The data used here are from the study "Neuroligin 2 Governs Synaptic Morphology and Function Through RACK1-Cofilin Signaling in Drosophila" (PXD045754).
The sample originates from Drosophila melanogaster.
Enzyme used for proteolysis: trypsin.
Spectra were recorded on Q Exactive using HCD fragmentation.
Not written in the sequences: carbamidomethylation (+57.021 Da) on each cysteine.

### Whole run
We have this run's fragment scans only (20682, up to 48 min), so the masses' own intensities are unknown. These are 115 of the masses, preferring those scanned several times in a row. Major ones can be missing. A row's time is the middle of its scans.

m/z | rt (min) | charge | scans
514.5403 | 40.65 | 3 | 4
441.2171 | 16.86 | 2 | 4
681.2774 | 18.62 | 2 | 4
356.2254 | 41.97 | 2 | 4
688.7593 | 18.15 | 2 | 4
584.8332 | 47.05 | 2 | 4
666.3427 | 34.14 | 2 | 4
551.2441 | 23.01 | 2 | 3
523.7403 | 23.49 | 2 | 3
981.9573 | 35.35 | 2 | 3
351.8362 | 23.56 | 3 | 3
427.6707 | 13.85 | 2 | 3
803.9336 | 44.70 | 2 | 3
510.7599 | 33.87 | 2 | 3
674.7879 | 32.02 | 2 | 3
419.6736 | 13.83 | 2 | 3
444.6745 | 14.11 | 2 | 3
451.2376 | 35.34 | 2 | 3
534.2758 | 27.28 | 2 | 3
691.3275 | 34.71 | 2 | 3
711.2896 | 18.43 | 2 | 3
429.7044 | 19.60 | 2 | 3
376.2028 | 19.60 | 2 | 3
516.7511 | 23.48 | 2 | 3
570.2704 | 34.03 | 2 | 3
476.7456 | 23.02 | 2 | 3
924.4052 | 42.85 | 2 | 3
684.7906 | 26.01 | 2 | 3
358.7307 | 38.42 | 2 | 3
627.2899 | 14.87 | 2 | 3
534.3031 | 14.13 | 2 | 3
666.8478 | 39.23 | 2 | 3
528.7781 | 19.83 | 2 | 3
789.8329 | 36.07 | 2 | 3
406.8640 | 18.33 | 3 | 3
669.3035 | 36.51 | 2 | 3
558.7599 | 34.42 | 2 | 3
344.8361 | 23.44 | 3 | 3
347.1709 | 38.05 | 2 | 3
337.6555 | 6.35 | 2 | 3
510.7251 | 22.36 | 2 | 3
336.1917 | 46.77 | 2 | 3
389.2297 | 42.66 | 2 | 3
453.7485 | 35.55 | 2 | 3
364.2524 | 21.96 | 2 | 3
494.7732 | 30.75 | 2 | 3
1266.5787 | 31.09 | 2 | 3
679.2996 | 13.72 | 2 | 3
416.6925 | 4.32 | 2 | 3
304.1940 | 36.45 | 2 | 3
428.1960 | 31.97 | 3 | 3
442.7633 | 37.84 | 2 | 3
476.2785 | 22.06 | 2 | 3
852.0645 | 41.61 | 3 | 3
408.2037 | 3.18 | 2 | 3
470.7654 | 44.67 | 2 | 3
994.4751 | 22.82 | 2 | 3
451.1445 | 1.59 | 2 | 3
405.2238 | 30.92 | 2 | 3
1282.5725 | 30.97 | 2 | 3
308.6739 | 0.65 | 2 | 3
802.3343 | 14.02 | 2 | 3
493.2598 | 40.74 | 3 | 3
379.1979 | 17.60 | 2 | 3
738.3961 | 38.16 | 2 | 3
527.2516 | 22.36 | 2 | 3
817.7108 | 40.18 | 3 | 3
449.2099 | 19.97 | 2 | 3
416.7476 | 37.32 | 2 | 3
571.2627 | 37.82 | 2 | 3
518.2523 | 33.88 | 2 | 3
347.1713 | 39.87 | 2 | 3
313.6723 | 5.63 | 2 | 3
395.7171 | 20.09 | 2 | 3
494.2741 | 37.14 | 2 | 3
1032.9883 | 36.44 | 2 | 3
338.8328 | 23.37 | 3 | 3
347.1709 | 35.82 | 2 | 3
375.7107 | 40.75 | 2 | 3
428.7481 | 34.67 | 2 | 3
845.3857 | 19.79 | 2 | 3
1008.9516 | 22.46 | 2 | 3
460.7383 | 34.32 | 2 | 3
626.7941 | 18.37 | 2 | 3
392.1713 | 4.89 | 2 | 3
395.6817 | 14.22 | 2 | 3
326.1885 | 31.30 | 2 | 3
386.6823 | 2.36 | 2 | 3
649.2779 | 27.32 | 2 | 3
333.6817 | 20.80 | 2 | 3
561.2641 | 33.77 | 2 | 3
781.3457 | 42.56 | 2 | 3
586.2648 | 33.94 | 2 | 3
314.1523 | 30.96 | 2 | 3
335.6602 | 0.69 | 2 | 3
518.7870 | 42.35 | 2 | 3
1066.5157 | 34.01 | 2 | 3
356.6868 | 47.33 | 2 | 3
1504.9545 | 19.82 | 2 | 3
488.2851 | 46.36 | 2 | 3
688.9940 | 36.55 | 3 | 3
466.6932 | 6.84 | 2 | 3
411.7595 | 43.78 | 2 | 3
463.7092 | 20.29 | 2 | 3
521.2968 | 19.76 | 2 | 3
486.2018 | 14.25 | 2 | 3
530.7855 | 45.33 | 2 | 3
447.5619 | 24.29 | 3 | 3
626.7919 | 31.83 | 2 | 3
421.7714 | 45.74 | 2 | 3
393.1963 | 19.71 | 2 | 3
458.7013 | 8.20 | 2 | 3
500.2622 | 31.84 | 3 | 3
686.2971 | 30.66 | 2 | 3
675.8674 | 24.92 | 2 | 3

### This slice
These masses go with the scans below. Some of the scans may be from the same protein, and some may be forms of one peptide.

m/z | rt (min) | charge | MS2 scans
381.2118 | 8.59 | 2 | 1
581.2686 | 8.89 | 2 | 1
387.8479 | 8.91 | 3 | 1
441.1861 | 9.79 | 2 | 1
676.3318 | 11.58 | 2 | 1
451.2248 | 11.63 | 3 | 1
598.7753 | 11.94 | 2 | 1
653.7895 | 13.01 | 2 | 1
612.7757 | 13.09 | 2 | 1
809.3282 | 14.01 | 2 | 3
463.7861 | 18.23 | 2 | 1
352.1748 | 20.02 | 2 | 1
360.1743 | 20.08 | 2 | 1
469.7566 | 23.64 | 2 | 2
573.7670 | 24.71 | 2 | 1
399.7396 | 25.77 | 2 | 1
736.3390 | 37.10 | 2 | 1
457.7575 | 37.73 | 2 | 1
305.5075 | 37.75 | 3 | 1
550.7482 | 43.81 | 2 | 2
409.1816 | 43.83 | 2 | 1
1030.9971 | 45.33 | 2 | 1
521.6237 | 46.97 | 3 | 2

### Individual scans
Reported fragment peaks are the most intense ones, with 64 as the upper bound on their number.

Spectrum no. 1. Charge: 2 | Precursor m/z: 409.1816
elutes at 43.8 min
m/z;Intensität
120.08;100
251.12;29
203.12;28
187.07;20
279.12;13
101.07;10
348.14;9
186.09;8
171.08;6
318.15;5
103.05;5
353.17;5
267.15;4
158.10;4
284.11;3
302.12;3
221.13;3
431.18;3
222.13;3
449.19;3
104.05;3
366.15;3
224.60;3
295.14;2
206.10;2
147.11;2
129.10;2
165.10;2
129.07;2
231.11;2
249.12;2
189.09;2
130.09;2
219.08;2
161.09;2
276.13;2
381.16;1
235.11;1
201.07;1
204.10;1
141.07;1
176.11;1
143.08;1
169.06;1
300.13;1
Peak labels: y2 +QG = 204.10 | b2 +FM = 279.12 | b3 +S = 366.15 | y2-H2O = 186.09 | y2-NH3 = 187.07 | b3-H2O = 348.14 | b4-H2O = 449.19 | a2 = 251.12 | ST-CO internal = 161.09 | ST-H2O internal = 171.08 | ST internal = 189.09 | MS-H2O internal = 201.07 | MS internal = 219.08 | TF-CO internal = 221.13 | TF-H2O internal = 231.11 | TF internal = 249.12 | FQ internal = 276.13 | Q immonium = 101.07 | M immonium = 104.05 | F immonium = 120.08
Possible sequences:
#1 FMSTFQG, probability 70%
Protein: ATP synthase subunit alpha, mitochondrial (blw, P35381), if the peptide is right

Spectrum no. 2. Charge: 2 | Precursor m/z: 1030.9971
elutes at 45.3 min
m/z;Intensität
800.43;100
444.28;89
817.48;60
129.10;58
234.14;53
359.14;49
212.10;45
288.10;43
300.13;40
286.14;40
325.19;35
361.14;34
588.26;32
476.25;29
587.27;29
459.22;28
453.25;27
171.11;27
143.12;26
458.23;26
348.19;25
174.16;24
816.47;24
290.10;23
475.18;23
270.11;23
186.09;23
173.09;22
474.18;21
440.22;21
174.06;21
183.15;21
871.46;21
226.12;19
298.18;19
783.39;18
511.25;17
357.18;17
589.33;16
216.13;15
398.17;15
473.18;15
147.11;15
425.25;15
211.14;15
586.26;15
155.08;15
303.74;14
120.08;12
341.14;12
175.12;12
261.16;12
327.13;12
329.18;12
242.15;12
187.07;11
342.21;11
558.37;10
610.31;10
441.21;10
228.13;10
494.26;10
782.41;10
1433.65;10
Peak labels: y1 +K = 147.11 | y2 +N = 261.16 | y3 +S = 348.19 | y4 +Q = 476.25 | y5 +I = 589.33 | y7 +PN = 800.43 | y8 +A = 871.46 | y14 = 1433.65 | b2 +GL = 171.11 | b3 +D = 286.14 | b4 +A = 357.18 | y1-H2O = 129.10 | y4-NH3 = 459.22 | y7-H2O = 782.41 | y7-NH3 = 783.39 | b5-H2O = 440.22 | b6-H2O = 511.25 | b7-H2O = 610.31 | a2 = 143.12 | a4 = 329.18 | AVG internal = 228.13 | PNI internal = 325.19 | PNIQ internal = 453.25 | F immonium = 120.08
Possible sequences:
#1 GLDATAVGDEGGFAPNIQSNK, probability 99%
Protein: Enolase (Eno, P15007)

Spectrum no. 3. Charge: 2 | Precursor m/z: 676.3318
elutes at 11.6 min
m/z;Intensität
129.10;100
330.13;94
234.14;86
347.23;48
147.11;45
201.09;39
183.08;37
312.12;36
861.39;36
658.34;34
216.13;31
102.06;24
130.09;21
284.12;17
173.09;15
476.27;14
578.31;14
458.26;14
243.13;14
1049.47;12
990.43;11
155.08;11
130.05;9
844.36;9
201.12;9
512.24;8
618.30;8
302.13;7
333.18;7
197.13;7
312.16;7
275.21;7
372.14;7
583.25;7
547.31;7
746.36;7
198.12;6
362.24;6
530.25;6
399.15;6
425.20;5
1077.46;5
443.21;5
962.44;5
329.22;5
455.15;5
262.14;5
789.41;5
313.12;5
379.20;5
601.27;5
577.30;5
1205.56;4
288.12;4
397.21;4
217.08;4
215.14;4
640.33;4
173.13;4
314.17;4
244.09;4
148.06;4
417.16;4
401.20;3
Peak labels: y1 +K = 147.11 | y2 +K = 275.21 | y3 +S = 362.24 | b5 = 618.30 | b6 +Q = 746.36 | b7 +D = 861.39 | b8 +E = 990.43 | b9 +S = 1077.46 | b10 +K = 1205.56 | y1-H2O = 129.10 | y1-NH3 = 130.09 | b7-NH3 = 844.36 | a8 = 962.44 | a9 = 1049.47 | E immonium = 102.06
Possible sequences:
#1 RFNEAQDESKK, probability 99%
Protein: ATP synthase subunit alpha, mitochondrial (blw, P35381)

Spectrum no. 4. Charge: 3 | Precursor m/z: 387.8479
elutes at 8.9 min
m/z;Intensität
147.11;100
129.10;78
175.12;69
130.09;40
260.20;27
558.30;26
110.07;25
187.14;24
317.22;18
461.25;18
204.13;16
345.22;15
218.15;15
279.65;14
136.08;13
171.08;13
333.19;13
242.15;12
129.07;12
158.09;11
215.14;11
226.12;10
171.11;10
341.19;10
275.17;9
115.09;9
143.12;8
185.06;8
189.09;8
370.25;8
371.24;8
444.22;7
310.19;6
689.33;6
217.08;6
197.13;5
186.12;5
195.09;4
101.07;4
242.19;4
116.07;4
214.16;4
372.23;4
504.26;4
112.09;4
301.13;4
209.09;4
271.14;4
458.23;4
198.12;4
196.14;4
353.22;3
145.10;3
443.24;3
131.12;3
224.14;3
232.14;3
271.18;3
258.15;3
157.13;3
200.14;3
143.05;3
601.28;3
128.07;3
Peak labels: y1 +K = 147.11 | y2 +G = 204.13 | y3 +H = 341.19 | y4 +Y = 504.26 | y6 +AN = 689.33 | y1-H2O = 129.10 | y1-NH3 = 130.09 | y2-H2O = 186.12 | H immonium = 110.07 | Y immonium = 136.08
Possible sequences:
#1 DNDKANYHGK, probability 99%
Protein: Enolase (Eno, P15007)

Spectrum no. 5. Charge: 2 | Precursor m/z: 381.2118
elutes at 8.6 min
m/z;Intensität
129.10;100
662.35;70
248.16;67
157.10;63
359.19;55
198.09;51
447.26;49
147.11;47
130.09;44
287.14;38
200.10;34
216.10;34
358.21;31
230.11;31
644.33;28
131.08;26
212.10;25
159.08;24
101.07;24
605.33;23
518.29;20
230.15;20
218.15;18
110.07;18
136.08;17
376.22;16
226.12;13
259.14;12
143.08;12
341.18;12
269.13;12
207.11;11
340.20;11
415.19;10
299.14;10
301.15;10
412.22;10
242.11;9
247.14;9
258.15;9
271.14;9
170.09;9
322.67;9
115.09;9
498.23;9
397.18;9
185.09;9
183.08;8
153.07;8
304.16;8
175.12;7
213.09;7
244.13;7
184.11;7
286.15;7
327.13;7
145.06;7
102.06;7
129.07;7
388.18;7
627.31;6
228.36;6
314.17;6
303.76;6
Peak labels: y1 +K = 147.11 | y2 +T = 248.16 | y3 +Q = 376.22 | y4 +A = 447.26 | y5 +A = 518.29 | y6 +S = 605.33 | y7 +G = 662.35 | b2 +VG = 157.10 | b3 +S = 244.13 | y1-NH3 = 130.09 | y2-H2O = 230.15 | y3-H2O = 358.21 | y3-NH3 = 359.19 | y7-H2O = 644.33 | y7-H2O^2 = 322.67 | b3-H2O = 226.12 | a2 = 129.10 | AA-CO internal = 115.09 | SA-CO internal = 131.08 | AA internal = 143.08 | GS internal = 145.06 | SA internal = 159.08 | GSA-H2O internal = 198.09 | AQ internal = 200.10 | QT-H2O internal = 212.10 | GSA internal = 216.10 | QT internal = 230.11 | AAQ internal = 271.14 | GSAA internal = 287.14 | AQT internal = 301.15 | Q immonium = 101.07
Possible sequences:
#1 VGSAAQTK, probability 99%
Protein: ATP synthase subunit alpha, mitochondrial (blw, P35381)

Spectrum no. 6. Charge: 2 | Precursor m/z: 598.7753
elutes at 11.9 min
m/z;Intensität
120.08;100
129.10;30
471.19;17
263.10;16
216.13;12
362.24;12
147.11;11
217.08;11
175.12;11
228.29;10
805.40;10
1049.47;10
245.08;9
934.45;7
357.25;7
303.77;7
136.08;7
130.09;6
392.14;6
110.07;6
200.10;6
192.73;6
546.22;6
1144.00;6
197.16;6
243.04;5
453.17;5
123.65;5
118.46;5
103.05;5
Peak labels: y1 +K = 147.11 | y3 +SK = 362.24 | y7 = 805.40 | y8 +E = 934.45 | y9 +N[Deamidated] = 1049.47 | b2 +FN[Deamidated] = 263.10 | b3 +E = 392.14 | y1-H2O = 129.10 | y1-NH3 = 130.09 | AQ internal = 200.10 | SK internal = 216.13 | ES internal = 217.08 | N[Deamidated]E internal = 245.08 | F immonium = 120.08
Possible sequences:
#1 FN[Deamidated]EAQDESKK, probability 99%
Protein: ATP synthase subunit alpha, mitochondrial (blw, P35381)

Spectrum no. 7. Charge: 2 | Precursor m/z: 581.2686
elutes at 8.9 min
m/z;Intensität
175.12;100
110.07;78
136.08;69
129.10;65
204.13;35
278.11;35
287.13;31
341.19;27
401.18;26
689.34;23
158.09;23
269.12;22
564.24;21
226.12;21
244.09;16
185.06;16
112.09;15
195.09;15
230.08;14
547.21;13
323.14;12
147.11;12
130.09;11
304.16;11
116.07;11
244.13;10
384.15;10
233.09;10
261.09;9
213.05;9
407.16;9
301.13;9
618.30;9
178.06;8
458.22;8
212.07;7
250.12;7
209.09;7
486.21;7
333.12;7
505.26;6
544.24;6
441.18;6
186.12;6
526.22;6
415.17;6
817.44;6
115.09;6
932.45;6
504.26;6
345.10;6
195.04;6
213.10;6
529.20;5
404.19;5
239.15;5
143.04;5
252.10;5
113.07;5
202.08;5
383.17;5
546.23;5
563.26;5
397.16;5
Same neutral mass as scan 4, at another charge and at about the same time. Recurring here: scan 4's y1, y2, y3, y4 and y6.
Peak labels: y1 +K = 147.11 | y2 +G = 204.13 | y3 +H = 341.19 | y4 +Y = 504.26 | y5 +N = 618.30 | y6 +A = 689.34 | y7 +K = 817.44 | y8 +D = 932.45 | b2 +DN = 230.08 | b3 +D = 345.10 | b5 +KA = 544.24 | y1-H2O = 129.10 | y1-NH3 = 130.09 | y2-H2O = 186.12 | y8-NH3^2 = 458.22 | b2-H2O = 212.07 | b2-NH3 = 213.05 | b5-H2O = 526.22 | a2 = 202.08 | NYH internal = 415.17 | ANYH internal = 486.21 | H immonium = 110.07 | Y immonium = 136.08
Possible sequences:
#1 DNDKANYHGK, probability 99%
Protein: Enolase (Eno, P15007)

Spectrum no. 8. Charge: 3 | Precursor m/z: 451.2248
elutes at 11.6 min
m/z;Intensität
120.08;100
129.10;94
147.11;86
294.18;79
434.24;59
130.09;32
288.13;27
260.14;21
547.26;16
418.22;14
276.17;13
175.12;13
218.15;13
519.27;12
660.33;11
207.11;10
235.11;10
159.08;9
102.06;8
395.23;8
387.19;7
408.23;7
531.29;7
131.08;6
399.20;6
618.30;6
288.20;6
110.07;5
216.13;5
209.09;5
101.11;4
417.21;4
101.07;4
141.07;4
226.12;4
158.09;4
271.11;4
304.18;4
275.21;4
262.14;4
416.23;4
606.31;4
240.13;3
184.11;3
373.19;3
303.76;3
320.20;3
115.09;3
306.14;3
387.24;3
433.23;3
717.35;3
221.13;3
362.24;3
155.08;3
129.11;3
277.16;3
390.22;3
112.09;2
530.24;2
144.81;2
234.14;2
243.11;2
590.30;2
Same neutral mass as scan 3, at another charge and at about the same time. Shared peaks include that scan's b5, y1, y2 and y3.
Peak labels: y1 +K = 147.11 | y2 +K = 275.21 | y3 +S = 362.24 | y5 +DE = 606.31 | b2 +RF = 304.18 | b3 +N = 418.22 | b4 +E = 547.26 | b5 +A = 618.30 | y1-H2O = 129.10 | y1-NH3 = 130.09 | b4-NH3 = 530.24 | a1 = 129.11 | a3 = 390.22 | a4 = 519.27 | a5 = 590.30 | Q immonium = 101.07 | K immonium = 101.11 | E immonium = 102.06 | R-NH3 immonium = 112.09 | F immonium = 120.08
Possible sequences:
#1 RFNEAQDESKK, probability 99%
Protein: ATP synthase subunit alpha, mitochondrial (blw, P35381)

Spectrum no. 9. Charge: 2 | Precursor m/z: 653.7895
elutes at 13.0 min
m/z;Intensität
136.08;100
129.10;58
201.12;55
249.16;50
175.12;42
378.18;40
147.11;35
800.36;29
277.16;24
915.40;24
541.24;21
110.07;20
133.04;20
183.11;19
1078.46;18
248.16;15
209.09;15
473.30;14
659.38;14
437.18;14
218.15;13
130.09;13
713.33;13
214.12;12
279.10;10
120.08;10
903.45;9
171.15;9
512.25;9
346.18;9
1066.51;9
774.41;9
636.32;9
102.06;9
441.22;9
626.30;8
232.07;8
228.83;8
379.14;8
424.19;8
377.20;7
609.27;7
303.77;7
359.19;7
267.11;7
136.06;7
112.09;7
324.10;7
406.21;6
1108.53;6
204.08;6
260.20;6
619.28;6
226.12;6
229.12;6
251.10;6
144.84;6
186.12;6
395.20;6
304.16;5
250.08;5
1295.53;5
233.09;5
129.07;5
Peak labels: y1 +R = 175.12 | y2 +E = 304.16 | y3 +H = 441.22 | y4 +A = 512.25 | y5 +N = 626.30 | y6 +S = 713.33 | y7 +S = 800.36 | y8 +D = 915.40 | y9 +Y = 1078.46 | b2 +EV = 229.12 | y3-NH3 = 424.19 | y5-NH3 = 609.27 | a1 = 102.06 | a2 = 201.12 | H immonium = 110.07 | R-NH3 immonium = 112.09 | Y immonium = 136.08
Possible sequences:
#1 EVYDSSNAHER, probability 99%
Protein: Transmembrane protein 11 homolog, mitochondrial (Pmi, Q8IQ56)

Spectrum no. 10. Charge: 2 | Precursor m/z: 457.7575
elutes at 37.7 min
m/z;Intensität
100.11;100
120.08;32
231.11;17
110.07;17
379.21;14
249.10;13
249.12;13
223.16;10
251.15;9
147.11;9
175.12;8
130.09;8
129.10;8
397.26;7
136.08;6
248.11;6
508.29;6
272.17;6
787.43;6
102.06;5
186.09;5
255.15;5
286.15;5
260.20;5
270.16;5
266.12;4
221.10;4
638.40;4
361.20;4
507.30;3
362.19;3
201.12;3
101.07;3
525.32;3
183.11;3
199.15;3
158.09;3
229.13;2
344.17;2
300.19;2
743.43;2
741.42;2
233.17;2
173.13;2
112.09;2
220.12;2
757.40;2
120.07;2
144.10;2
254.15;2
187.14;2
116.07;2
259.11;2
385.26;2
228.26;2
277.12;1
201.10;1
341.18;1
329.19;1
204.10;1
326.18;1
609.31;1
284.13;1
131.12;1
Peak labels: y1 +K = 147.11 | y2 +I = 260.20 | y3 +H = 397.26 | y4 +Q = 525.32 | y5 +L = 638.40 | b2 +EF = 277.12 | y1-H2O = 129.10 | y1-NH3 = 130.09 | y4-H2O = 507.30 | y4-NH3 = 508.29 | b2-H2O = 259.11 | a1 = 102.06 | a2 = 249.12 | LQH internal = 379.21 | Q immonium = 101.07 | H immonium = 110.07 | F immonium = 120.08
Possible sequences:
#1 EFLQHIK, probability 98%
Protein: ATP synthase subunit alpha, mitochondrial (blw, P35381)

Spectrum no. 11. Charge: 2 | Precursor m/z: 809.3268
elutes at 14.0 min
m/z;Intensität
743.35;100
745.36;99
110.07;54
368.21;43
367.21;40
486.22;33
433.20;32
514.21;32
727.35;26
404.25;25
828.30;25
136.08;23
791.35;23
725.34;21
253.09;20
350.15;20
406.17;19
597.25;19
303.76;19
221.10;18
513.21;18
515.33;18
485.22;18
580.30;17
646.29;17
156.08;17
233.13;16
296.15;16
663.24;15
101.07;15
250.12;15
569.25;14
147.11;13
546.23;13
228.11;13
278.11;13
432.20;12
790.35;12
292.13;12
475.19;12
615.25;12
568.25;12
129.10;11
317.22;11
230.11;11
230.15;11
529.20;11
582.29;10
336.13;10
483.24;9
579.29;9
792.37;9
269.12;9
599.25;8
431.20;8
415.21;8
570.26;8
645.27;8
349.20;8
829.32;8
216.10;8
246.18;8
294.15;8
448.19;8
Peak labels: none
Possible sequences: no peptide assigned

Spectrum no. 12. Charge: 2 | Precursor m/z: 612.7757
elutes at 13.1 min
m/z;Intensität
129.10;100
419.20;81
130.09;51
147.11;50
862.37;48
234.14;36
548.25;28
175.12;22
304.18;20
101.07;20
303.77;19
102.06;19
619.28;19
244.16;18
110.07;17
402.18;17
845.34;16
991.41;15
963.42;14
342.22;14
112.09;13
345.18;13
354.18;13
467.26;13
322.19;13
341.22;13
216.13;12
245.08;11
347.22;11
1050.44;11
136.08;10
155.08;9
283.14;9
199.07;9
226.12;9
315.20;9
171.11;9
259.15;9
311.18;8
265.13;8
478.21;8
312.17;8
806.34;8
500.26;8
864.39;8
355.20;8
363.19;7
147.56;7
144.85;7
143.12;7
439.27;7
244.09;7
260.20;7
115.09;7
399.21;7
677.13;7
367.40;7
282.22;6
Peak labels: y1 +K = 147.11 | y2 +S = 234.14 | y3 +E = 363.19 | y4 +D = 478.21 | b2 +RF = 304.18 | b3 +N[Deamidated] = 419.20 | b4 +E = 548.25 | b5 +A = 619.28 | b7 +QD = 862.37 | b8 +E = 991.41 | y1-H2O = 129.10 | y1-NH3 = 130.09 | y2-H2O = 216.13 | y3-H2O = 345.18 | y9-H2O = 1050.44 | b3-NH3 = 402.18 | b7-NH3 = 845.34 | a8 = 963.42 | QD internal = 244.09 | N[Deamidated]E internal = 245.08 | Q immonium = 101.07 | E immonium = 102.06 | R-NH3 immonium = 112.09
Possible sequences:
#1 RFN[Deamidated]EAQDESK, probability 99%
Protein: ATP synthase subunit alpha, mitochondrial (blw, P35381)

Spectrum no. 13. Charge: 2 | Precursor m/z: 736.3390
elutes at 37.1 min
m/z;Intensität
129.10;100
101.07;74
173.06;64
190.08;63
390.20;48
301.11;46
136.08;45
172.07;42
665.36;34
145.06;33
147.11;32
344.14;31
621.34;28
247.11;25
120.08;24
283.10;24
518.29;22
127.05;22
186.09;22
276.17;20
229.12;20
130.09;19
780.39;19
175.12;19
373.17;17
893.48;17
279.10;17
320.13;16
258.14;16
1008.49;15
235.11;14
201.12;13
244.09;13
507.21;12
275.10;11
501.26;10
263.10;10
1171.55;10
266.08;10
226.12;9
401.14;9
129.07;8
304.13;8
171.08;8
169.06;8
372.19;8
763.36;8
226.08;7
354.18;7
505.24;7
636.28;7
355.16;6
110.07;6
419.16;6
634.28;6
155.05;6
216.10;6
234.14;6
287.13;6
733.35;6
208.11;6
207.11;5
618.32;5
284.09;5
Peak labels: y1 +K = 147.11 | y3 +NE = 390.20 | y4 +K = 518.29 | y5 +F = 665.36 | y6 +D = 780.39 | y7 +L = 893.48 | y8 +D = 1008.49 | y9 +Y = 1171.55 | b2 +DG = 173.06 | b3 +Q = 301.11 | y1-H2O = 129.10 | y1-NH3 = 130.09 | y2-H2O = 258.14 | y3-H2O = 372.19 | y3-NH3 = 373.17 | y4-NH3 = 501.26 | y6-NH3 = 763.36 | b2-H2O = 155.05 | b3-H2O = 283.10 | b3-NH3 = 284.09 | a2 = 145.06 | GQ internal = 186.09 | DL-CO internal = 201.12 | NE-CO internal = 216.10 | NE-H2O internal = 226.08 | DL internal = 229.12 | DF-CO internal = 235.11 | NE internal = 244.09 | DF internal = 263.10 | YD internal = 279.10 | DLD internal = 344.14 | DFKN internal = 505.24 | YDLD internal = 507.21 | Q immonium = 101.07 | F immonium = 120.08 | Y immonium = 136.08
Possible sequences:
#1 DGQYDLDFKNEK, probability 99%
Protein: Enolase (Eno, P15007)

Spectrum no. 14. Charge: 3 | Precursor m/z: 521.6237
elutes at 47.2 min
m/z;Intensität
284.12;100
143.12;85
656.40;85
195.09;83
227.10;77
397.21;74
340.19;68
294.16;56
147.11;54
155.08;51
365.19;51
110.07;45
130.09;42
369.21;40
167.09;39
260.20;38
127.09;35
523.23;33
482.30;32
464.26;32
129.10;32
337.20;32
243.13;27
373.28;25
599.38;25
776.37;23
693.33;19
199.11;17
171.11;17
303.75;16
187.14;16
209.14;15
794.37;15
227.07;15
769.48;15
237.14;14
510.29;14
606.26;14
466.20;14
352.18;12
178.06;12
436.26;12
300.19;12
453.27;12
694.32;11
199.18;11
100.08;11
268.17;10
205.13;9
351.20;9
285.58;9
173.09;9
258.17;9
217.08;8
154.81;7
Peak labels: y1 +K = 147.11 | y2 +I = 260.20 | y3 +L = 373.28 | y3^2 = 187.14 | y5 +PE = 599.38 | y5^2 = 300.19 | y6 +G = 656.40 | y7 +L = 769.48 | b2 +AV = 171.11 | b4 +GH = 365.19 | b5 +V = 464.26 | b7 +ND = 693.33 | b8 +T = 794.37 | y1-H2O = 129.10 | y1-NH3 = 130.09 | b8-H2O = 776.37 | a2 = 143.12 | a4 = 337.20 | a5 = 436.26 | LGP internal = 268.17 | GPE internal = 284.12 | VGH internal = 294.16 | PEL internal = 340.19 | TLGP internal = 369.21 | LGPE internal = 397.21 | PELI internal = 453.27 | HVND internal = 466.20 | H immonium = 110.07
Possible sequences:
#1 AVGHVNDTLGPELIK, probability 99%
Protein: Enolase (Eno, P15007)

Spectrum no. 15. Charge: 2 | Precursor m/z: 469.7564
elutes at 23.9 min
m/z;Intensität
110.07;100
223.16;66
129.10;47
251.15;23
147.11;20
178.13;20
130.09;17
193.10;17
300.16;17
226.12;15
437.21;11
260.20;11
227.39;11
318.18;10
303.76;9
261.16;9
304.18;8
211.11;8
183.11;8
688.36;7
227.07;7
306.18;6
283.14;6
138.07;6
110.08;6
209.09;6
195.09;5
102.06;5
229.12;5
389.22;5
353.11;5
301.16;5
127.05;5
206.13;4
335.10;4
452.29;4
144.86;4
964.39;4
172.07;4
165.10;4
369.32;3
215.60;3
Peak labels: y1 +K = 147.11 | y2 +N = 261.16 | y3 +G = 318.18 | y4 +A = 389.22 | y7 +ADL = 688.36 | b2 +HI = 251.15 | b4 +AD = 437.21 | y1-H2O = 129.10 | y1-NH3 = 130.09 | y3-NH3 = 301.16 | y6-H2O^2 = 300.16 | b3-H2O = 304.18 | a2 = 223.16 | GN internal = 172.07 | DL internal = 229.12 | H immonium = 110.07
Possible sequences:
#1 HIADLAGNK, probability 99%
Protein: Enolase (Eno, P15007)

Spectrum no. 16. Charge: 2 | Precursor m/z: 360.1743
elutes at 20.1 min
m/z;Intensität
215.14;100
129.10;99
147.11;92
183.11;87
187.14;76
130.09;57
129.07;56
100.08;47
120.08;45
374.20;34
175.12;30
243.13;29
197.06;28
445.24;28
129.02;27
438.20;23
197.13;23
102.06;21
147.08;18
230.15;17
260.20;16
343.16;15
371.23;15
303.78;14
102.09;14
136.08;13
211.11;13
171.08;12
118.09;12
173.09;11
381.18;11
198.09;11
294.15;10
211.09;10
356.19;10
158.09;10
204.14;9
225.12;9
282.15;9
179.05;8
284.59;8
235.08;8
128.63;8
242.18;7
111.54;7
Peak labels: y1 +K = 147.11 | y2 +M[Oxidation] = 294.15 | y3 +S = 381.18 | y4 +G = 438.20 | b2 +[Gln->pyro-Glu]-QV = 211.11 | b3 +A = 282.15 | y1-H2O = 129.10 | y1-NH3 = 130.09 | y2-CH4SO = 230.15 | y4-CH4SO = 374.20 | y4-NH3^2 = 211.09 | y5-CH4SO = 445.24 | a2 = 183.11
Possible sequences:
#1 [Gln->pyro-Glu]-QVAGSM[Oxidation]K, probability 99%
Protein: ATP synthase subunit alpha, mitochondrial (blw, P35381)

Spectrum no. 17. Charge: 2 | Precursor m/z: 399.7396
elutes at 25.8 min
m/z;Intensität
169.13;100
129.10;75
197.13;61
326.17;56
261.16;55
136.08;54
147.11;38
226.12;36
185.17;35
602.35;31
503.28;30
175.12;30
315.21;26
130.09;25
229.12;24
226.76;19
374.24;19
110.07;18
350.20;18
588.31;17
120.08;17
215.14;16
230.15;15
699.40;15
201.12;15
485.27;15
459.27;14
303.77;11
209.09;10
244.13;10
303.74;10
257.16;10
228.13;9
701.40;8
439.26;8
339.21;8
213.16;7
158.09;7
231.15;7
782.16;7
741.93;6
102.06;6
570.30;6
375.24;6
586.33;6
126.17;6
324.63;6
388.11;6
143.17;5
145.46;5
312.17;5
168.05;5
Peak labels: y1 +K = 147.11 | y2 +N = 261.16 | y3 +I = 374.24 | y4 +E = 503.28 | y5 +V = 602.35 | y6 +P = 699.40 | y6^2 = 350.20 | b2 +VP = 197.13 | y1-H2O = 129.10 | y1-NH3 = 130.09 | y2-NH3 = 244.13 | y4-H2O = 485.27 | a2 = 169.13 | PVE internal = 326.17 | PVEI internal = 439.26 | E immonium = 102.06
Possible sequences:
#1 VPVEINK, probability 99%
Protein: Chaperonin containing TCP1 subunit 6 (CCT6, Q9VXQ5)

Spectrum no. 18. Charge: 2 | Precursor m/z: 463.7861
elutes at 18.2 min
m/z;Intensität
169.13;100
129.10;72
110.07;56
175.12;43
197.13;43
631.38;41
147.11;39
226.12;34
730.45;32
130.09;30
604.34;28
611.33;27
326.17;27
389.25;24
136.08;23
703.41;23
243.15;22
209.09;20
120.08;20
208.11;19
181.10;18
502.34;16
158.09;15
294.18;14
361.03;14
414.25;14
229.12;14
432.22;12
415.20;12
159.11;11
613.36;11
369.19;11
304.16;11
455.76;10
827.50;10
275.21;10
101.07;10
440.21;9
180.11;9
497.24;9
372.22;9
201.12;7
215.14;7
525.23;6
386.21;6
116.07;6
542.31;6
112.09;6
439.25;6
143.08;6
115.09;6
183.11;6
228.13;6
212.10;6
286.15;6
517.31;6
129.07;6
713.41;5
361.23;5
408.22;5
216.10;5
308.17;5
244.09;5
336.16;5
Against scan 17, the neutral mass is about 128.09 Da heavier. The peaks in common include scan 17's b2 and y1. Shifted by that mass: that scan's y2 to 389.25 (y3 here), y3 to 502.34 (y4 here), y4 to 631.38 (y5 here), y5 to 730.45 (y6 here), y6 to 827.50 (y7 here).
Peak labels: y1 +K = 147.11 | y2 +K = 275.21 | y3 +N = 389.25 | y4 +I = 502.34 | y5 +E = 631.38 | y6 +V = 730.45 | y7 +P = 827.50 | y7^2 = 414.25 | b2 +VP = 197.13 | y1-H2O = 129.10 | y1-NH3 = 130.09 | y3-NH3 = 372.22 | y5-H2O = 613.36 | y6-NH3 = 713.41 | a2 = 169.13 | PVE internal = 326.17 | PVEI internal = 439.25
Possible sequences:
#1 VPVEINKK, probability 99%
Protein: Chaperonin containing TCP1 subunit 6 (CCT6, Q9VXQ5)

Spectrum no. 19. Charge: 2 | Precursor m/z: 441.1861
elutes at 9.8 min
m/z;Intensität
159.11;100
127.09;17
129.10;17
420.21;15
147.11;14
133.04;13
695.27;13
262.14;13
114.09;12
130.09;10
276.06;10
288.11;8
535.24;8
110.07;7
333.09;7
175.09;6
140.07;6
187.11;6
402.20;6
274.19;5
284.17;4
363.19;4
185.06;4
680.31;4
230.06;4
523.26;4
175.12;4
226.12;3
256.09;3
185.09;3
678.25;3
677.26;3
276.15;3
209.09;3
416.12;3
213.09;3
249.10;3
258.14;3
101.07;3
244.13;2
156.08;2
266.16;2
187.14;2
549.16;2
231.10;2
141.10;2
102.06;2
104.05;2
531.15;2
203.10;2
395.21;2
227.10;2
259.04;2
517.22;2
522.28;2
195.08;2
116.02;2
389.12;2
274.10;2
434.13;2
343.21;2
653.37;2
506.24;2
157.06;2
Peak labels: y1 +K = 147.11 | y2 +D = 262.14 | y3 +T = 363.19 | y4 +G = 420.21 | y5 +D = 535.24 | y6 +C = 695.27 | b2 +SV = 187.11 | y1-H2O = 129.10 | y1-NH3 = 130.09 | y2-H2O = 244.13 | y4-H2O = 402.20 | y5-H2O = 517.22 | y6-H2O = 677.26 | a2 = 159.11 | DGT-H2O internal = 256.09 | DGT internal = 274.10 | CD internal = 276.06 | CDG internal = 333.09 | CDGT internal = 434.13 | C(cam) immonium = 133.04
Possible sequences:
#1 SVCDGTDK, probability 99%
Protein: Chaperonin containing TCP1 subunit 6 (CCT6, Q9VXQ5)

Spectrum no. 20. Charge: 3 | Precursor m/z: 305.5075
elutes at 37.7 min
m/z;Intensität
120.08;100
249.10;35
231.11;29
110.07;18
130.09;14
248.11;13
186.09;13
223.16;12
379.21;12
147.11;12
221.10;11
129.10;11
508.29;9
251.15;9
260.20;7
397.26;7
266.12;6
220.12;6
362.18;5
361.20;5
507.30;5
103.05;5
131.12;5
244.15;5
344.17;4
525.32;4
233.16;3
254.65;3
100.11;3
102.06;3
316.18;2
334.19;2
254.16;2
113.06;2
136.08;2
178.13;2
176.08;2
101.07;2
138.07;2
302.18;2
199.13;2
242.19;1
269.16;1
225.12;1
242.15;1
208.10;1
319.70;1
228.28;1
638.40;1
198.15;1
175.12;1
The same neutral mass as scan 10, at another charge and at about the same time. Recurring here: scan 10's y1, y2, y3, y4 and y5.
Peak labels: y1 +K = 147.11 | y2 +I = 260.20 | y3 +H = 397.26 | y3^2 = 199.13 | y4 +Q = 525.32 | y5 +L = 638.40 | y5^2 = 319.70 | y1-H2O = 129.10 | y1-NH3 = 130.09 | y2-H2O = 242.19 | y4-H2O = 507.30 | y4-NH3 = 508.29 | y4-NH3^2 = 254.65 | a1 = 102.06 | HI-CO internal = 223.16 | LQ internal = 242.15 | HI internal = 251.15 | QH internal = 266.12 | LQH internal = 379.21 | Q immonium = 101.07 | H immonium = 110.07 | F immonium = 120.08
Possible sequences:
#1 EFLQHIK, probability 99%
Protein: ATP synthase subunit alpha, mitochondrial (blw, P35381)

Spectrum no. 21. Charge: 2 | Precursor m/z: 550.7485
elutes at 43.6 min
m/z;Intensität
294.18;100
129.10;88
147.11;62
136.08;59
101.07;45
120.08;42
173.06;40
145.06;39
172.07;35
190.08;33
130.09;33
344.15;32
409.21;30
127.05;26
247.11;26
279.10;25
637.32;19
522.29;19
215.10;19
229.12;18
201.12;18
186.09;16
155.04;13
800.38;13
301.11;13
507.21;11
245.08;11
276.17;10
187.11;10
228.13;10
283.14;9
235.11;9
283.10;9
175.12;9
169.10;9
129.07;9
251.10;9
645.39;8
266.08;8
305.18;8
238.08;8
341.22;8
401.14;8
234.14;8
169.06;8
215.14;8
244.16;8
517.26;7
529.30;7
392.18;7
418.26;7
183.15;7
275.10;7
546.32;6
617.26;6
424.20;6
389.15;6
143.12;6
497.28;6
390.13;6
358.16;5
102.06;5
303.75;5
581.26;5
Against scan 13, this peptide measures about 371.18 Da lighter. The peaks in common include that scan's b2, b3 and y1. Moved by the same mass: scan 13's y5 to 294.18 (y2 here), y6 to 409.21 (y3 here), y7 to 522.29 (y4 here), y8 to 637.32 (y5 here), y9 to 800.38 (y6 here).
Peak labels: y1 +K = 147.11 | y2 +F = 294.18 | y3 +D = 409.21 | y4 +L = 522.29 | y5 +D = 637.32 | y6 +Y = 800.38 | b2 +DG = 173.06 | b3 +Q = 301.11 | y1-H2O = 129.10 | y1-NH3 = 130.09 | y2-H2O = 276.17 | y3-NH3 = 392.18 | b2-H2O = 155.04 | b3-H2O = 283.10 | a2 = 145.06 | GQ internal = 186.09 | DL-CO internal = 201.12 | DL internal = 229.12 | YD-CO internal = 251.10 | YD internal = 279.10 | DLD internal = 344.15 | YDLD internal = 507.21 | Q immonium = 101.07 | F immonium = 120.08 | Y immonium = 136.08
Possible sequences:
#1 DGQYDLDFK, probability 99%
Protein: Enolase (Eno, P15007)

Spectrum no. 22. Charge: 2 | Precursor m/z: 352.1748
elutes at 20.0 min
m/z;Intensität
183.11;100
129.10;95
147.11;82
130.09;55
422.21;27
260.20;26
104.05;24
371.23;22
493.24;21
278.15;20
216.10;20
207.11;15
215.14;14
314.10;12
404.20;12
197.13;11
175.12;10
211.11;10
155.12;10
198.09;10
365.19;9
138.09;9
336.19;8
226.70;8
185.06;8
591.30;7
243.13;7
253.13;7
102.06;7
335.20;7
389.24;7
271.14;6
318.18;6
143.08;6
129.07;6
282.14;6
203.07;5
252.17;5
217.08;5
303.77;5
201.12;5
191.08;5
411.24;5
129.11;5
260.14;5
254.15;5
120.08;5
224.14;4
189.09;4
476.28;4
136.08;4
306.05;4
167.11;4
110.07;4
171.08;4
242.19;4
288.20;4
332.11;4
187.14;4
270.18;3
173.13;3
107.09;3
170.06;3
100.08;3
Relative to scan 16, the neutral mass is about 16.00 Da lighter. Recurring here: scan 16's b2, b3 and y1. Shifted by that mass: scan 16's y2 to 278.15, y3 to 365.19, y4 to 422.21.
Peak labels: y1 +K = 147.11 | y2 +M = 278.15 | y3 +S = 365.19 | y4 +G = 422.21 | y5 +A = 493.24 | b2 +[Gln->pyro-Glu]-QV = 211.11 | b3 +A = 282.14 | y1-H2O = 129.10 | y1-NH3 = 130.09 | y2-H2O = 260.14 | y4-H2O = 404.20 | a2 = 183.11 | a3 = 254.15 | AG internal = 129.07 | AGS-H2O internal = 198.09 | AGS internal = 216.10 | M immonium = 104.05
Possible sequences:
#1 [Gln->pyro-Glu]-QVAGSMK, probability 99%
Protein: ATP synthase subunit alpha, mitochondrial (blw, P35381)

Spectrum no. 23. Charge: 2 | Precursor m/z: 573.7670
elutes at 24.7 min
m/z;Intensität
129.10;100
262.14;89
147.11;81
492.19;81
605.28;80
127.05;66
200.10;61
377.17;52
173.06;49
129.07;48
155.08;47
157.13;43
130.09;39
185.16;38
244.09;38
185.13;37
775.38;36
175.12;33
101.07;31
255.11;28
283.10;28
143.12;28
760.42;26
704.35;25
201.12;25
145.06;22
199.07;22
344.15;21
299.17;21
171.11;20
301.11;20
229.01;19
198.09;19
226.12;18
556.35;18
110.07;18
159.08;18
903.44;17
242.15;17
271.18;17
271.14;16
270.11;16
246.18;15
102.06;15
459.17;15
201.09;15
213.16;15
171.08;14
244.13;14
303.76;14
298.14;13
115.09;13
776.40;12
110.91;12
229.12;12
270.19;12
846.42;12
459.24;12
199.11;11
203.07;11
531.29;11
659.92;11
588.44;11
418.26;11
Peak labels: y1 +K = 147.11 | y2 +D = 262.14 | y3 +D = 377.17 | y4 +D = 492.19 | y5 +I = 605.28 | y6 +V = 704.35 | y7 +A = 775.38 | y8 +A = 846.42 | y9 +G = 903.44 | b2 +GD = 173.06 | b3 +A = 244.09 | b4 +G = 301.11 | y1-H2O = 129.10 | y1-NH3 = 130.09 | y2-H2O = 244.13 | b4-H2O = 283.10 | a2 = 145.06 | AGA internal = 200.10 | AAV internal = 242.15 | AGAA internal = 271.14 | GAAV internal = 299.17 | IDD internal = 344.15 | IDDD internal = 459.17
Possible sequences:
#1 GDAGAAVIDDDK, probability 99%
Protein: trypsin (Dmel\CG9673, Q9VXC7)

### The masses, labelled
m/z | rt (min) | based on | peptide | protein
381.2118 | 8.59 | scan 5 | VGSAAQTK | blw
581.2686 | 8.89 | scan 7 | DNDKANYHGK | Eno
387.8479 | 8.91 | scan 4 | DNDKANYHGK | Eno
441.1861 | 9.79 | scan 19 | SVCDGTDK | CCT6
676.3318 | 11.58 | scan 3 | RFNEAQDESKK | blw
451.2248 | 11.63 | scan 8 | RFNEAQDESKK | blw
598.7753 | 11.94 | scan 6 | FN[Deamidated]EAQDESKK | blw
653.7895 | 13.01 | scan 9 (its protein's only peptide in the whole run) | EVYDSSNAHER | Pmi (rests on one peptide)
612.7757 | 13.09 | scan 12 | RFN[Deamidated]EAQDESK | blw
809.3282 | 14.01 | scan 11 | unknown | -
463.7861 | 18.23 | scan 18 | VPVEINKK | CCT6
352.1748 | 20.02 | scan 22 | [Gln->pyro-Glu]-QVAGSMK | blw
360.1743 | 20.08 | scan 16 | [Gln->pyro-Glu]-QVAGSM[Oxidation]K | blw
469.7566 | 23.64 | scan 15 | HIADLAGNK | Eno
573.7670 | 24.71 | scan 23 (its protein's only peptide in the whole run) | GDAGAAVIDDDK | trypsin (Q9VXC7) (rests on one peptide)
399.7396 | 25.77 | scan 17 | VPVEINK | CCT6
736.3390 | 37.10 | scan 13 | DGQYDLDFKNEK | Eno
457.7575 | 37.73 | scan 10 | EFLQHIK | blw
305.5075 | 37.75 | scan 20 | EFLQHIK | blw
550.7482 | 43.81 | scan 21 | DGQYDLDFK | Eno
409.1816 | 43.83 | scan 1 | FMSTFQG (uncertain) | blw, if the peptide is right
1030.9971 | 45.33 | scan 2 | GLDATAVGDEGGFAPNIQSNK | Eno
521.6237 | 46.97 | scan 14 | AVGHVNDTLGPELIK | Eno

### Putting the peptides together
- Scans 2, 4, 7, 13, 14, 15 and 21: 6 peptides of Enolase (Eno, P15007). These scans cover residues 118-127, 132-146, 200-208, 268-288 and 321-332 of its 500 residues.
- Scans 3, 5, 6, 8, 10, 12, 16, 20 and 22: 6 peptides of ATP synthase subunit alpha, mitochondrial (blw, P35381). These scans cover residues 230-240, 416-423, 427-433 and 509-515 of its 552 residues. Scan 1 may belong here too.
- Scans 17, 18 and 19: 3 peptides of Chaperonin containing TCP1 subunit 6 (CCT6, Q9VXQ5). These scans cover residues 139-146 and 282-289 of its 533 residues.